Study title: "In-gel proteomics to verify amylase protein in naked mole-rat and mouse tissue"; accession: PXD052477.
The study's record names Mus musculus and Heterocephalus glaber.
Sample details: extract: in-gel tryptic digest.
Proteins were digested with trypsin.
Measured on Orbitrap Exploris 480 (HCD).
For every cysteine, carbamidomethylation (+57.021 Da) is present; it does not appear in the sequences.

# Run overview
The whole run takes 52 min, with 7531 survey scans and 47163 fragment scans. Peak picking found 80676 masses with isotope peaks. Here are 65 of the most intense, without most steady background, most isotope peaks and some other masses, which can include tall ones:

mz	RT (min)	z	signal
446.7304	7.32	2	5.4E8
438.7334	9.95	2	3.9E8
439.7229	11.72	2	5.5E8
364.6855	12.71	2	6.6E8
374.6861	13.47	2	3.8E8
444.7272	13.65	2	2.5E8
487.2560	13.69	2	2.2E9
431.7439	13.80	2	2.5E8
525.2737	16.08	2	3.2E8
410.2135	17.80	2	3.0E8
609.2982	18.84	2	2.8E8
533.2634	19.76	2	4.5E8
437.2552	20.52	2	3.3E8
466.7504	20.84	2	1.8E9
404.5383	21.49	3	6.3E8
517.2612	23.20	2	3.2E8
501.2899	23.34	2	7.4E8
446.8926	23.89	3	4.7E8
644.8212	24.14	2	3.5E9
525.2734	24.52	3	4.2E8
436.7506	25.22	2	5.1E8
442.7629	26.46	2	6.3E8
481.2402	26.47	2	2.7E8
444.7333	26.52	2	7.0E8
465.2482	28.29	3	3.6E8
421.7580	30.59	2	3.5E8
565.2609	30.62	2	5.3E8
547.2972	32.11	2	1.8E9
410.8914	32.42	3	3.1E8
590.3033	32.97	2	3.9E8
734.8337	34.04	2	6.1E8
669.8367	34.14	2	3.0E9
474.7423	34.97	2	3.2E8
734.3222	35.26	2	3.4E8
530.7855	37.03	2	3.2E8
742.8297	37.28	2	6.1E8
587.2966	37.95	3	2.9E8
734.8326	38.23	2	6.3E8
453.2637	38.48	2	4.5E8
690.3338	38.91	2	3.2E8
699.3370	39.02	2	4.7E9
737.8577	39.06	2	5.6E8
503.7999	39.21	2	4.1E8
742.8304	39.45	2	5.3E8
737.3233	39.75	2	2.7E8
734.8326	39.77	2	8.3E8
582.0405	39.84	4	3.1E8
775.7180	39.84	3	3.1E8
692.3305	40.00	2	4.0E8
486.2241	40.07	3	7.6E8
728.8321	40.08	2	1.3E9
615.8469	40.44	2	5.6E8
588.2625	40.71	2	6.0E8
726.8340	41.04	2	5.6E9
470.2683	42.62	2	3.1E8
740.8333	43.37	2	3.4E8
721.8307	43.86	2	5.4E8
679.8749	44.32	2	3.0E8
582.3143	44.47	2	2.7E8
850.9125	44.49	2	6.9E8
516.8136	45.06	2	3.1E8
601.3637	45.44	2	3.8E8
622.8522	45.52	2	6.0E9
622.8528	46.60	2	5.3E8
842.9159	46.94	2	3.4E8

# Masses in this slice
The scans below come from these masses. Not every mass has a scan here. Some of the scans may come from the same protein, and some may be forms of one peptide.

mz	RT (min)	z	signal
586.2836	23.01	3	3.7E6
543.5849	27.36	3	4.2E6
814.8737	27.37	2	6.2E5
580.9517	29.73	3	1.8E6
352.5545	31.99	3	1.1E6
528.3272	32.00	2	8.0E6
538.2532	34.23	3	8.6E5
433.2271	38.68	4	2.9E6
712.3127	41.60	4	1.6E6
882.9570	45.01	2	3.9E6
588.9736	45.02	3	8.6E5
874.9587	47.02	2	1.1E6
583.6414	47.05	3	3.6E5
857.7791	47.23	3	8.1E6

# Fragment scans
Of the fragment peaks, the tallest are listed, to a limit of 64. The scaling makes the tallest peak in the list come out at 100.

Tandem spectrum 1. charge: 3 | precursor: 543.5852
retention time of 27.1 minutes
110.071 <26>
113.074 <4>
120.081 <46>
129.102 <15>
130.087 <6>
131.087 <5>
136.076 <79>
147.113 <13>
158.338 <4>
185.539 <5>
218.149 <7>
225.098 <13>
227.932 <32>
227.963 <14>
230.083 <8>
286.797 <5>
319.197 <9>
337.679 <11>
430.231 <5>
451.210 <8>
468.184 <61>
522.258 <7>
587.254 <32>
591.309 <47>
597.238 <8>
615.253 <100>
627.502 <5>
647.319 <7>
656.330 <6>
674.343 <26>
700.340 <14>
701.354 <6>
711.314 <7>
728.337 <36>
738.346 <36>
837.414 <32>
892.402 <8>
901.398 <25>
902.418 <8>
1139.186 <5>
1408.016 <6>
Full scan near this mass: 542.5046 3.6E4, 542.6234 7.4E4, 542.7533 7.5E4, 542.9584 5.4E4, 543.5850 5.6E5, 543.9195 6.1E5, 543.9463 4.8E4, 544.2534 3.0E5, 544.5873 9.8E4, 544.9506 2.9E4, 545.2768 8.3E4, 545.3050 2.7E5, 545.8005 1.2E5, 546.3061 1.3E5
Putative peptide: HSENFLYM(+15.99)GSQTAK, 99%
From: Glycine N-acyltransferase-like protein (LOC101711412, G5AP41, Heterocephalus glaber)
Annotated peaks:
110.071  H immonium
120.081  F immonium
129.102  y1-H2O
130.087  y1-NH3
136.076  Y immonium
147.113  y1
218.149  y2
225.098  b2
319.197  y3
430.231  y4-NH3
451.210  y8++
468.184  b4
587.254  a5
591.309  y6
597.238  b5-H2O
615.253  b5
674.343  y7-CH4SO
700.340  a6
711.314  b6-NH3
728.337  b6
738.346  y7
837.414  y8-CH4SO
901.398  y8

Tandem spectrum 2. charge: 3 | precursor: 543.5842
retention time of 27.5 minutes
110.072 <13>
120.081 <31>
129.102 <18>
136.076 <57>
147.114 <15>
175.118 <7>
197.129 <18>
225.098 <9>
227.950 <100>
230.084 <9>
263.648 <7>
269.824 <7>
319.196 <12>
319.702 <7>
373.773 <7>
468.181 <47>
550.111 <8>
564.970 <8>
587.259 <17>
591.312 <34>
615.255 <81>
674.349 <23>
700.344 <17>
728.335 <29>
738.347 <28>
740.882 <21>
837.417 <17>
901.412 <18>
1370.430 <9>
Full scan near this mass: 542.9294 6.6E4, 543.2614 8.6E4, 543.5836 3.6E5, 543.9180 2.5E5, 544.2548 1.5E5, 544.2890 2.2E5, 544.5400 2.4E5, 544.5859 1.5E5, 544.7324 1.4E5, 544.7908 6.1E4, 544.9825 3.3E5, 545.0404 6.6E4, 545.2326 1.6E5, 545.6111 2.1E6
Same precursor as scan 1 and at about the same time. The peaks in common include scan 1's b4, b5, b6, y1, y3, y6, y7 and y8.
Putative peptide: HSENFLYM(+15.99)GSQTAK, 99%
From: Glycine N-acyltransferase-like protein (LOC101711412, G5AP41, Heterocephalus glaber)
Annotated peaks:
110.072  H immonium
120.081  F immonium
129.102  y1-H2O
136.076  Y immonium
147.114  y1
225.098  b2
319.196  y3
468.181  b4
587.259  a5
591.312  y6
615.255  b5
674.349  y7-CH4SO
700.344  a6
728.335  b6
738.347  y7
837.417  y8-CH4SO
901.412  y8

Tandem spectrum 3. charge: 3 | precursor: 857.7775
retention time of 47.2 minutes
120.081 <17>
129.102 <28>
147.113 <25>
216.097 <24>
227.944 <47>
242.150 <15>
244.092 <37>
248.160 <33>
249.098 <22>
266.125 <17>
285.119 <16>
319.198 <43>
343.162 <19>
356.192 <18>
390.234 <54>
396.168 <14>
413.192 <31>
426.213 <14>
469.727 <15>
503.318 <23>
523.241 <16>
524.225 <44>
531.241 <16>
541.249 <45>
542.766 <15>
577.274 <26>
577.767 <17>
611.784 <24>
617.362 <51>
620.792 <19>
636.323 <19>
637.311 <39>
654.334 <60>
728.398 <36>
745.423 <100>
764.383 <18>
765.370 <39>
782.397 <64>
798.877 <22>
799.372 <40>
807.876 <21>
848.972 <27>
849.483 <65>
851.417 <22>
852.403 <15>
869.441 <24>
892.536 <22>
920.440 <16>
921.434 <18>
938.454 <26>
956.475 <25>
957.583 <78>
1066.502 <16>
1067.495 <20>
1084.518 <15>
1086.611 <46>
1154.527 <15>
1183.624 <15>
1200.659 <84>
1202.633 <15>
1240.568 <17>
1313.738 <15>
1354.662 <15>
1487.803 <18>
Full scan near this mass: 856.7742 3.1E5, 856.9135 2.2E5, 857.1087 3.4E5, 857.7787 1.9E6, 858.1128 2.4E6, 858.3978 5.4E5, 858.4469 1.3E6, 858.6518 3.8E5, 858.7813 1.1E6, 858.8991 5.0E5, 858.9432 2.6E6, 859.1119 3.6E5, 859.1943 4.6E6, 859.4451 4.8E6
Putative peptide: QHFQIQSSQSSLNEVIQNLAATK, 99%
From: Glycine N-acyltransferase-like protein (LOC101711412, G5AP41, Heterocephalus glaber)
Annotated peaks:
120.081  F immonium
129.102  y1-H2O
147.113  y1
216.097  int QS
242.150  int QI
244.092  int NE
248.160  y2
249.098  b2-NH3
266.125  b2
319.198  y3
343.162  int NEV
356.192  int IQN
390.234  y4
396.168  b3-NH3
413.192  b3
426.213  b7-H2O++
469.727  b8-H2O++
503.318  y5
523.241  b4-H2O
524.225  b4-NH3
541.249  b4
542.766  b9++
577.274  b10-H2O++
577.767  b10-NH3++
617.362  y6
620.792  b11-H2O++
636.323  b5-H2O
637.311  b5-NH3
654.334  b5
728.398  y7-NH3
745.423  y7
764.383  b6-H2O
765.370  b6-NH3
782.397  b6
798.877  b14-H2O++
799.372  b14-NH3++
807.876  b14++
851.417  b7-H2O
852.403  b7-NH3
938.454  b8-H2O
957.583  y9
1066.502  b9-H2O
1067.495  b9-NH3
1084.518  b9
1086.611  y10
1154.527  b10-NH3
1183.624  y11-NH3
1200.659  y11
1240.568  b11-H2O
1313.738  y12
1487.803  y14

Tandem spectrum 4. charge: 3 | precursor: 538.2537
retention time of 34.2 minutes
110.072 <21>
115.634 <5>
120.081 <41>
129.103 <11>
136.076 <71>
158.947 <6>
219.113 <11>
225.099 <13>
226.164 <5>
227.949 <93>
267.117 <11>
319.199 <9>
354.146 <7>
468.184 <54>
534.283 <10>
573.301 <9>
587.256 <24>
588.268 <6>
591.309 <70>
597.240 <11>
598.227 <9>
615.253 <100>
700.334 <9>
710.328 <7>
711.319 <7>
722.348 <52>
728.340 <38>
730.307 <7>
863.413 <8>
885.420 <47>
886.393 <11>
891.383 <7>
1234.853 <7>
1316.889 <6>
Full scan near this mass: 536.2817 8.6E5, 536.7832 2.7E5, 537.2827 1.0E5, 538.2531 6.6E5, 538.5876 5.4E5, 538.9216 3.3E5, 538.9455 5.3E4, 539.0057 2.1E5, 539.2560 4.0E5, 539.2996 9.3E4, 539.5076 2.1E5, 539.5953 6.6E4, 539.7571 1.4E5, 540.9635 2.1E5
Relative to scan 2, this peptide measures about 15.99 Da lighter. Shared peaks include scan 2's b2, b4, b5, b6, y3 and y6. Moved by the same mass: that scan's y7 to 722.348, y8 to 885.420.
Putative peptide: HSENFLYMGSQTAK, 99%
From: Glycine N-acyltransferase-like protein (LOC101711412, G5AP41, Heterocephalus glaber)
Annotated peaks:
110.072  H immonium
120.081  F immonium
129.103  y1-H2O
136.076  Y immonium
225.099  b2
319.199  y3
354.146  b3
468.184  b4
534.283  y5
573.301  y6-H2O
587.256  a5
591.309  y6
597.240  b5-H2O
598.227  b5-NH3
615.253  b5
710.328  b6-H2O
711.319  b6-NH3
722.348  y7
728.340  b6
885.420  y8
891.383  b7

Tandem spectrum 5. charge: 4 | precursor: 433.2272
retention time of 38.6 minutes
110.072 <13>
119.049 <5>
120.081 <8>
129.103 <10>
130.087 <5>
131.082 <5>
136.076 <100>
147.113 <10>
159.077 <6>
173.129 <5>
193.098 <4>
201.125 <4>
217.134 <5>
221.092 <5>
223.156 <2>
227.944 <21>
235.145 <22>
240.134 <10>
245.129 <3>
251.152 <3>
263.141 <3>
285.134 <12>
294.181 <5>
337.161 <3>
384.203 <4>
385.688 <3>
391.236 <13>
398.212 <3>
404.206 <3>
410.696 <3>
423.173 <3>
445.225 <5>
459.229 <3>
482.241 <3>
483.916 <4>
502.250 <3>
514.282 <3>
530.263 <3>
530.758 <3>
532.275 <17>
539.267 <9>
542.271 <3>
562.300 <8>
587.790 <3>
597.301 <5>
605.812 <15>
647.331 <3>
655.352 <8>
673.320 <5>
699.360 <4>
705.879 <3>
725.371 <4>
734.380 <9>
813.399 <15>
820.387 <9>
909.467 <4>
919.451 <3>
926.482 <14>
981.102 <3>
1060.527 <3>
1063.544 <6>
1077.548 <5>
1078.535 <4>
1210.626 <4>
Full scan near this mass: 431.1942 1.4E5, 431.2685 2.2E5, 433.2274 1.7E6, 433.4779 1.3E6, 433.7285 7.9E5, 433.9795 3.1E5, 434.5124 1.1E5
Putative peptide: VYGTVFHINHGNPFK, 99%
From: Glycine N-acyltransferase-like protein (LOC101711412, G5AP41, Heterocephalus glaber)
Annotated peaks:
110.072  H immonium
120.081  F immonium
129.103  y1-H2O
130.087  y1-NH3
131.082  int GT-CO
136.076  Y immonium
147.113  y1
159.077  int GT
173.129  int TV-CO
193.098  int YG-CO
201.125  int TV
221.092  int YG
223.156  int HI-CO
235.145  a2
245.129  b2-H2O
251.152  int HI
263.141  b2
285.134  int FH
294.181  y2
384.203  int VFH
391.236  y3
404.206  y10+++
423.173  int NHGN
502.250  int HINH
532.275  y9++
562.300  y5
597.301  y10-NH3++
605.812  y10++
655.352  y11++
699.360  y6
705.879  y12++
725.371  y13-H2O++
734.380  y13++
813.399  y7
909.467  y8-NH3
926.482  y8
1063.544  y9
1210.626  y10

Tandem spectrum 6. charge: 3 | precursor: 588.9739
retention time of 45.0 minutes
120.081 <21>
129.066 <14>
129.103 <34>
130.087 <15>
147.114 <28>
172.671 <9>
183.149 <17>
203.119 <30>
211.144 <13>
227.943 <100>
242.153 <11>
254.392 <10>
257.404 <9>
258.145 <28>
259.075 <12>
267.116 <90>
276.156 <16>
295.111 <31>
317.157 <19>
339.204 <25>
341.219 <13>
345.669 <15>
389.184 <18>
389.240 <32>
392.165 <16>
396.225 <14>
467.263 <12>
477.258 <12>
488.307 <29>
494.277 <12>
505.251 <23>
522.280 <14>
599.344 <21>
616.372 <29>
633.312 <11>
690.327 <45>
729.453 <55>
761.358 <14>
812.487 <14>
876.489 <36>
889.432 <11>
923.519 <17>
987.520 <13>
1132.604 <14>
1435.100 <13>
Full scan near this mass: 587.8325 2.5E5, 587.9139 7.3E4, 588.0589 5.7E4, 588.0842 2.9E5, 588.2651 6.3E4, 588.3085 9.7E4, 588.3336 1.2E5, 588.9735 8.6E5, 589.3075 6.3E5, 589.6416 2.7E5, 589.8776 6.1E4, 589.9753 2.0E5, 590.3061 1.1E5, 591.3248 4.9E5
Putative peptide: M(+15.99)FPLQGAQM(+15.99)LQVLEK, 99%
From: Glycine N-acyltransferase-like protein (LOC101711412, G5AP41, Heterocephalus glaber)
Annotated peaks:
120.081  F immonium
129.066  int GA
129.103  y1-H2O
130.087  y1-NH3
147.114  y1
183.149  int PL-CO
211.144  int PL
242.153  int LQ
258.145  y2-H2O
267.116  a2
276.156  y2
295.111  b2
339.204  int PLQ
341.219  int LQV
389.184  int QM(+15.99)L
389.240  y3
392.165  b3
396.225  int PLQG
467.263  int PLQGA
477.258  a4
488.307  y4
505.251  b4
599.344  y5-NH3
616.372  y5
633.312  b5
690.327  b6
729.453  y6
761.358  b7
812.487  y7-CH4SO
876.489  y7
889.432  b8
987.520  y8-NH3
1132.604  y10

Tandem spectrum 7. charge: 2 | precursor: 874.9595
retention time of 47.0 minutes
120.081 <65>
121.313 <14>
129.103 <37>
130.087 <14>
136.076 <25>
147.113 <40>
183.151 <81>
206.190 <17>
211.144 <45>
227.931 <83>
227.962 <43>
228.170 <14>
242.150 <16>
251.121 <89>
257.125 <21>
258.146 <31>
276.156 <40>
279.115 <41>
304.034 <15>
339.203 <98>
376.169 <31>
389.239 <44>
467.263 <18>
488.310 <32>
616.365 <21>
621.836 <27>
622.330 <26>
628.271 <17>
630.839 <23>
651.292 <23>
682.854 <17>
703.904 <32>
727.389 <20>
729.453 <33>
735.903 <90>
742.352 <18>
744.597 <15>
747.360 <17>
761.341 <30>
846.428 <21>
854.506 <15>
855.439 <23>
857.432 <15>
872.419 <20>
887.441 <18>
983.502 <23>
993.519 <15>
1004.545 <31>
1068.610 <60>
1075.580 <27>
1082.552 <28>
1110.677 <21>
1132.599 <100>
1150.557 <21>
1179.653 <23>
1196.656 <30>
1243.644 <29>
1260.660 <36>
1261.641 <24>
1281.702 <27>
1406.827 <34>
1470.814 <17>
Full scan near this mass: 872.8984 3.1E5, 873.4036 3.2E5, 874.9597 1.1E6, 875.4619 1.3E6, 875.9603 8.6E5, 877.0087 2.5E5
Against scan 6, this peptide measures about 16.00 Da lighter. The peaks in common include scan 6's y1, y2, y3, y4, y5, y6 and y10. Shifted by that mass: scan 6's b2 to 279.115, b3 to 376.169.
Putative peptide: MFPLQGAQM(+15.99)LQVLEK, 99%
From: Glycine N-acyltransferase-like protein (LOC101711412, G5AP41, Heterocephalus glaber)
Annotated peaks:
120.081  F immonium
129.103  y1-H2O
130.087  y1-NH3
147.113  y1
183.151  int PL-CO
211.144  int PL
242.150  int LQ
251.121  a2
257.125  int QGA
258.146  y2-H2O
276.156  y2
279.115  b2
339.203  int PLQ
376.169  b3
389.239  y3
467.263  int PLQGA
488.310  y4
616.365  y5
621.836  y11-H2O++
622.330  y11-NH3++
630.839  y11++
703.904  y13-CH4SO++
727.389  y13-NH3++
729.453  y6
735.903  y13++
1004.545  y8
1068.610  y10-CH4SO
1075.580  y9
1132.599  y10
1243.644  y11-NH3
1260.660  y11
1470.814  y13

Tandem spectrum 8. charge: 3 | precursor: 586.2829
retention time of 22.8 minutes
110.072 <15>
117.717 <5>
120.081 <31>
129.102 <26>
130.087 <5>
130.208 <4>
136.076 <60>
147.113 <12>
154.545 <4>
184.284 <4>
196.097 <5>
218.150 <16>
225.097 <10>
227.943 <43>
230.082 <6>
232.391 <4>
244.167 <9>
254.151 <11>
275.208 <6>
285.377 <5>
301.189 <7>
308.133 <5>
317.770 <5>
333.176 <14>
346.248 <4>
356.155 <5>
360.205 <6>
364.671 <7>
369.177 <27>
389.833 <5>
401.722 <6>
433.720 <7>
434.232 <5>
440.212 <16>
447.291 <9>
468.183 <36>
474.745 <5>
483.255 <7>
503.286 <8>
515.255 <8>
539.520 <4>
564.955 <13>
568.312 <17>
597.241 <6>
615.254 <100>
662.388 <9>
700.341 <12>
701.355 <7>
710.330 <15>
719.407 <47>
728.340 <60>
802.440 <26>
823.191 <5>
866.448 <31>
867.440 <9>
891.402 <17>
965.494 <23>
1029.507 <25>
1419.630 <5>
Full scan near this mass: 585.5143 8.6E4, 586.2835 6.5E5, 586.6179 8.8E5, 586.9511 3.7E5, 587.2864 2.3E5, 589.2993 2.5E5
Relative to scan 1, the neutral mass is about 128.09 Da heavier. Recurring here: scan 1's b2, b4, b5, b6 and y1. Shifted by that mass: scan 1's y2 to 346.248 (y3 here), y3 to 447.291 (y4 here), y6 to 719.407 (y7 here), y7 to 866.448 (y8 here), y8 to 1029.507 (y9 here).
Putative peptide: HSENFLYM(+15.99)GSQTAKK, 99%
From: Glycine N-acyltransferase-like protein (LOC101711412, G5AP41, Heterocephalus glaber)
Annotated peaks:
110.072  H immonium
120.081  F immonium
129.102  y1-H2O
130.087  y1-NH3
136.076  Y immonium
147.113  y1
225.097  b2
275.208  y2
301.189  int TAK
308.133  b5++
346.248  y3
356.155  b6-NH3++
360.205  y7++
364.671  b6++
401.722  y8-CH4SO++
433.720  y8++
447.291  y4
468.183  b4
483.255  y9-CH4SO++
515.255  y9++
564.955  prec-CH4SO+++
597.241  b5-H2O
615.254  b5
662.388  y6
700.341  a6
710.330  b6-H2O
719.407  y7
728.340  b6
802.440  y8-CH4SO
866.448  y8
891.402  b7
1029.507  y9

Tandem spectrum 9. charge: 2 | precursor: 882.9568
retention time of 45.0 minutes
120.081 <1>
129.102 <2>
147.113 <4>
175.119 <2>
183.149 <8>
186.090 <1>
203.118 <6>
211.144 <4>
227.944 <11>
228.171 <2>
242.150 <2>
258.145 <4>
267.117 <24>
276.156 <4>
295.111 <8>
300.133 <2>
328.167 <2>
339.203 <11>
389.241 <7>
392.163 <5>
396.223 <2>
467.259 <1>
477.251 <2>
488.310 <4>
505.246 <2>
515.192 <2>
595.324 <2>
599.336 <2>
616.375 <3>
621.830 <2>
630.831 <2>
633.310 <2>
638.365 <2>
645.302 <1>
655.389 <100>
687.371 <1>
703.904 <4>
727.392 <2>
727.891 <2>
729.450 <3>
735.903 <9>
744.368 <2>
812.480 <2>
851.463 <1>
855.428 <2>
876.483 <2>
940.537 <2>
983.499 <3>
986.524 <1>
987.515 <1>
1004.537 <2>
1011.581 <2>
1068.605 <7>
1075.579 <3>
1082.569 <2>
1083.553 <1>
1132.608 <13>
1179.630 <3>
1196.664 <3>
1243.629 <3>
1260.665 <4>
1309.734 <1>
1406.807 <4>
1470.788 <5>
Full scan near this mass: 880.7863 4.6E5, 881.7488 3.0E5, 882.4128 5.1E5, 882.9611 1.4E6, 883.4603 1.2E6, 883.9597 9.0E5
Same neutral mass as scan 6, in a different charge state and at about the same time. Recurring here: that scan's y1, y2, y3, y4, y5, y6, y7 and y10.
Putative peptide: M(+15.99)FPLQGAQM(+15.99)LQVLEK, 99%
From: Glycine N-acyltransferase-like protein (LOC101711412, G5AP41, Heterocephalus glaber)
Annotated peaks:
120.081  F immonium
129.102  y1-H2O
147.113  y1
258.145  y2-H2O
267.117  a2
276.156  y2
295.111  b2
328.167  b3-CH4SO
339.203  int PLQ
389.241  y3
392.163  b3
396.223  int PLQG
467.259  int PLQGA
477.251  a4
488.310  y4
505.246  b4
599.336  y5-NH3
616.375  y5
621.830  y11-H2O++
630.831  y11++
633.310  b5
687.371  y12++
703.904  y13-CH4SO++
727.392  y13-NH3++
727.891  y13-NH3++ M+1
729.450  y6
735.903  y13++
876.483  y7
986.524  y8-H2O
987.515  y8-NH3
1004.537  y8
1011.581  y9-CH4SO
1068.605  y10-CH4SO
1075.579  y9
1132.608  y10
1196.664  y11-CH4SO
1243.629  y11-NH3
1260.665  y11
1406.807  y13-CH4SO
1470.788  y13

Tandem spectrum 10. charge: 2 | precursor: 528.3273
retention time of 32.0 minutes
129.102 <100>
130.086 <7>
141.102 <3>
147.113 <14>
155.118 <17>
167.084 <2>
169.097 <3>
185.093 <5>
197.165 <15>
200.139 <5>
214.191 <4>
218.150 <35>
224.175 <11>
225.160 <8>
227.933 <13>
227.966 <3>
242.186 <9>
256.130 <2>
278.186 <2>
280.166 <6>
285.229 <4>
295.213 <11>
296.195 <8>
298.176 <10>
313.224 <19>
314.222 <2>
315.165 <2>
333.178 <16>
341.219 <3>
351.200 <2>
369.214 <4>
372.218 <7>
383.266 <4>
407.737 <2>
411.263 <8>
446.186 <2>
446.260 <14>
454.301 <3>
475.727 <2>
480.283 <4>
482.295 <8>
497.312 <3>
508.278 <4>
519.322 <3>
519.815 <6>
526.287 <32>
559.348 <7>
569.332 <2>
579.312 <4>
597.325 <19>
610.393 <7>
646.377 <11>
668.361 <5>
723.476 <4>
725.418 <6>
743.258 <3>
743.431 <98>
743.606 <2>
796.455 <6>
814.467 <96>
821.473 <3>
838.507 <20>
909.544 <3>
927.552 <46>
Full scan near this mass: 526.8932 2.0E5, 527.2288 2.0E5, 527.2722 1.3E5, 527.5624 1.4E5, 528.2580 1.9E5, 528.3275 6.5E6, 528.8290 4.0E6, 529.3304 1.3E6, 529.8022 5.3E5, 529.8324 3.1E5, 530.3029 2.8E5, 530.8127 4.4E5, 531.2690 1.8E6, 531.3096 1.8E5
Putative peptide: KLAPSLLDAK, 99%
From: Glycine N-acyltransferase-like protein (LOC101711412, G5AP41, Heterocephalus glaber)
Annotated peaks:
129.102  y1-H2O
130.086  y1-NH3
141.102  int AP-CO
147.113  y1
167.084  int PS-H2O
169.097  int AP
185.093  int PS
200.139  y2-H2O
214.191  a2
218.150  y2
224.175  b2-H2O
225.160  b2-NH3
242.186  b2
256.130  int APS
280.166  int PSL-H2O
285.229  a3
295.213  b3-H2O
296.195  b3-NH3
298.176  int PSL
313.224  b3
315.165  y3-H2O
333.178  y3
369.214  int LAPS
372.218  y7++
407.737  y8++
411.263  int PSLL
446.260  y4
480.283  b5-NH3
497.312  b5
519.322  prec-H2O++
519.815  prec-NH3++
526.287  int PSLLD
559.348  y5
597.325  int PSLLDA
610.393  b6
646.377  y6
723.476  b7
725.418  y7-H2O
743.431  y7
796.455  y8-H2O
814.467  y8
821.473  b8-NH3
838.507  b8
909.544  b9
927.552  y9

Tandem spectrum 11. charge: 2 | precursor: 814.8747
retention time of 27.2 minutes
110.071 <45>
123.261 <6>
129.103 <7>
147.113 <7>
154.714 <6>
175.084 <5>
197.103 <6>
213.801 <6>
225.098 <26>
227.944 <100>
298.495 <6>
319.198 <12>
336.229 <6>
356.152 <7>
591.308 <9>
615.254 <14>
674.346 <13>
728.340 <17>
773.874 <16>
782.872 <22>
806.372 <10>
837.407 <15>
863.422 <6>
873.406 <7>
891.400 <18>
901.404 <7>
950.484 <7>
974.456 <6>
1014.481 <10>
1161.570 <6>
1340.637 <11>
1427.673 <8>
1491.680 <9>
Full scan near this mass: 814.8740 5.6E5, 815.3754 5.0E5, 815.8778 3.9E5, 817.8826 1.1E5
Same neutral mass as scan 1, at another charge and at about the same time. Recurring here: scan 1's b2, b5, b6, y1, y3, y6 and y8.
Putative peptide: HSENFLYM(+15.99)GSQTAK, 99%
From: Glycine N-acyltransferase-like protein (LOC101711412, G5AP41, Heterocephalus glaber)
Annotated peaks:
110.071  H immonium
129.103  y1-H2O
147.113  y1
197.103  a2
225.098  b2
319.198  y3
591.308  y6
615.254  b5
674.346  y7-CH4SO
728.340  b6
782.872  prec-CH4SO++
806.372  prec-NH3++
837.407  y8-CH4SO
891.400  b7
901.404  y8
1014.481  y9
1161.570  y10
1427.673  y13-CH4SO
1491.680  y13

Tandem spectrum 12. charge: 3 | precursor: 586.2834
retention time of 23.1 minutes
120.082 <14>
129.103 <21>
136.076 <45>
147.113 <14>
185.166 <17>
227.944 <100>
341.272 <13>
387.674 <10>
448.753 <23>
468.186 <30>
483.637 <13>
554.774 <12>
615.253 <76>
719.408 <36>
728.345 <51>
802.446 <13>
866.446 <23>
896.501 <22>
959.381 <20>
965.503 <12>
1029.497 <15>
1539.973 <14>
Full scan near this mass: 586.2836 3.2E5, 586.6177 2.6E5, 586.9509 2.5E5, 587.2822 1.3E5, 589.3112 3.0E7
Same precursor as scan 8 and at about the same time. Shared peaks include that scan's b4, b5, b6, y1, y7, y8 and y9.
Putative peptide: HSENFLYM(+15.99)GSQTAKK, 90%
From: Glycine N-acyltransferase-like protein (LOC101711412, G5AP41, Heterocephalus glaber)
Annotated peaks:
120.082  F immonium
129.103  y1-H2O
136.076  Y immonium
147.113  y1
468.186  b4
615.253  b5
719.408  y7
728.345  b6
802.446  y8-CH4SO
866.446  y8
965.503  y9-CH4SO
1029.497  y9

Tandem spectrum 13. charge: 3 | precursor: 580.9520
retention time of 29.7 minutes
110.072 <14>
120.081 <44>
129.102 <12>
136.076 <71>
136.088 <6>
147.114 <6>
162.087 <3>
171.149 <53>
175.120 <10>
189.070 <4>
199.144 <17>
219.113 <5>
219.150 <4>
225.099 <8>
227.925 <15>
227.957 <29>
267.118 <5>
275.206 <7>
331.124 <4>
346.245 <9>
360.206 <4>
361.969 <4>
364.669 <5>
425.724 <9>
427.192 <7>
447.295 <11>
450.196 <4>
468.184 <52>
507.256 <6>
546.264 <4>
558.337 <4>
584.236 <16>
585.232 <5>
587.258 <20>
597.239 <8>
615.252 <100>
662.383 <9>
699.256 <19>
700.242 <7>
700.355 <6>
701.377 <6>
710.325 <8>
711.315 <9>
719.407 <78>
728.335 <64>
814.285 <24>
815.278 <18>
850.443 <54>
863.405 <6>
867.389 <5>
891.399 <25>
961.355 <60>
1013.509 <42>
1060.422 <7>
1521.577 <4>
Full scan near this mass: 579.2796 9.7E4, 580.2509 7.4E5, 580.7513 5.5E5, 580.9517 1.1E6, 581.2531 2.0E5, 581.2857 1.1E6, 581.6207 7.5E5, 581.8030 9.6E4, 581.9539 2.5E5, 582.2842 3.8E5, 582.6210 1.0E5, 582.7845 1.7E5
Compared with scan 8, the neutral mass is about 15.99 Da lighter. Recurring here: that scan's b7, y1, y2, y3, y4, y6, y7 and y7++. Moved by the same mass, divided by the ion's charge: that scan's y8 to 850.443, y8++ to 425.724, y9 to 1013.509, y9++ to 507.256.
Putative peptide: HSENFLYMGSQTAKK, 99%
From: Glycine N-acyltransferase-like protein (LOC101711412, G5AP41, Heterocephalus glaber)
Annotated peaks:
110.072  H immonium
120.081  F immonium
129.102  y1-H2O
136.076  Y immonium
147.114  y1
189.070  int MG
225.099  b2
275.206  y2
331.124  int SEN
346.245  y3
360.206  y7++
364.669  b6++
425.724  y8++
447.295  y4
468.184  b4
507.256  y9++
587.258  a5
597.239  b5-H2O
615.252  b5
662.383  y6
710.325  b6-H2O
711.315  b6-NH3
719.407  y7
728.335  b6
850.443  y8
863.405  a7
891.399  b7
1013.509  y9

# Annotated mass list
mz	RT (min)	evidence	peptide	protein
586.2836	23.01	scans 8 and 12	HSENFLYM(+15.99)GSQTAKK	Glycine N-acyltransferase-like protein (G5AP41)
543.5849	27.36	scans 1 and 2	HSENFLYM(+15.99)GSQTAK	Glycine N-acyltransferase-like protein (G5AP41)
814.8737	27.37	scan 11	HSENFLYM(+15.99)GSQTAK	Glycine N-acyltransferase-like protein (G5AP41)
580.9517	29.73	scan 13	HSENFLYMGSQTAKK	Glycine N-acyltransferase-like protein (G5AP41)
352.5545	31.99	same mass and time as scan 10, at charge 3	KLAPSLLDAK	Glycine N-acyltransferase-like protein (G5AP41)
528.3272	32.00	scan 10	KLAPSLLDAK	Glycine N-acyltransferase-like protein (G5AP41)
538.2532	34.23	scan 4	HSENFLYMGSQTAK	Glycine N-acyltransferase-like protein (G5AP41)
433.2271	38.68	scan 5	VYGTVFHINHGNPFK	Glycine N-acyltransferase-like protein (G5AP41)
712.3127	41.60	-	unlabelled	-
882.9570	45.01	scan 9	M(+15.99)FPLQGAQM(+15.99)LQVLEK	Glycine N-acyltransferase-like protein (G5AP41)
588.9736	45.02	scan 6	M(+15.99)FPLQGAQM(+15.99)LQVLEK	Glycine N-acyltransferase-like protein (G5AP41)
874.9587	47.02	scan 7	MFPLQGAQM(+15.99)LQVLEK	Glycine N-acyltransferase-like protein (G5AP41)
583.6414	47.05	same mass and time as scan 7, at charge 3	MFPLQGAQM(+15.99)LQVLEK	Glycine N-acyltransferase-like protein (G5AP41)
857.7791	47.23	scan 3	QHFQIQSSQSSLNEVIQNLAATK	Glycine N-acyltransferase-like protein (G5AP41)

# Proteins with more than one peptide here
- Scans 1, 2, 3, 4, 5, 6, 7, 8, 9, 10, 11, 12 and 13: 6 peptides of Glycine N-acyltransferase-like protein (LOC101711412, G5AP41, Heterocephalus glaber). These scans cover residues 1-15, 27-41, 99-121 and 127-150 of its 295 residues.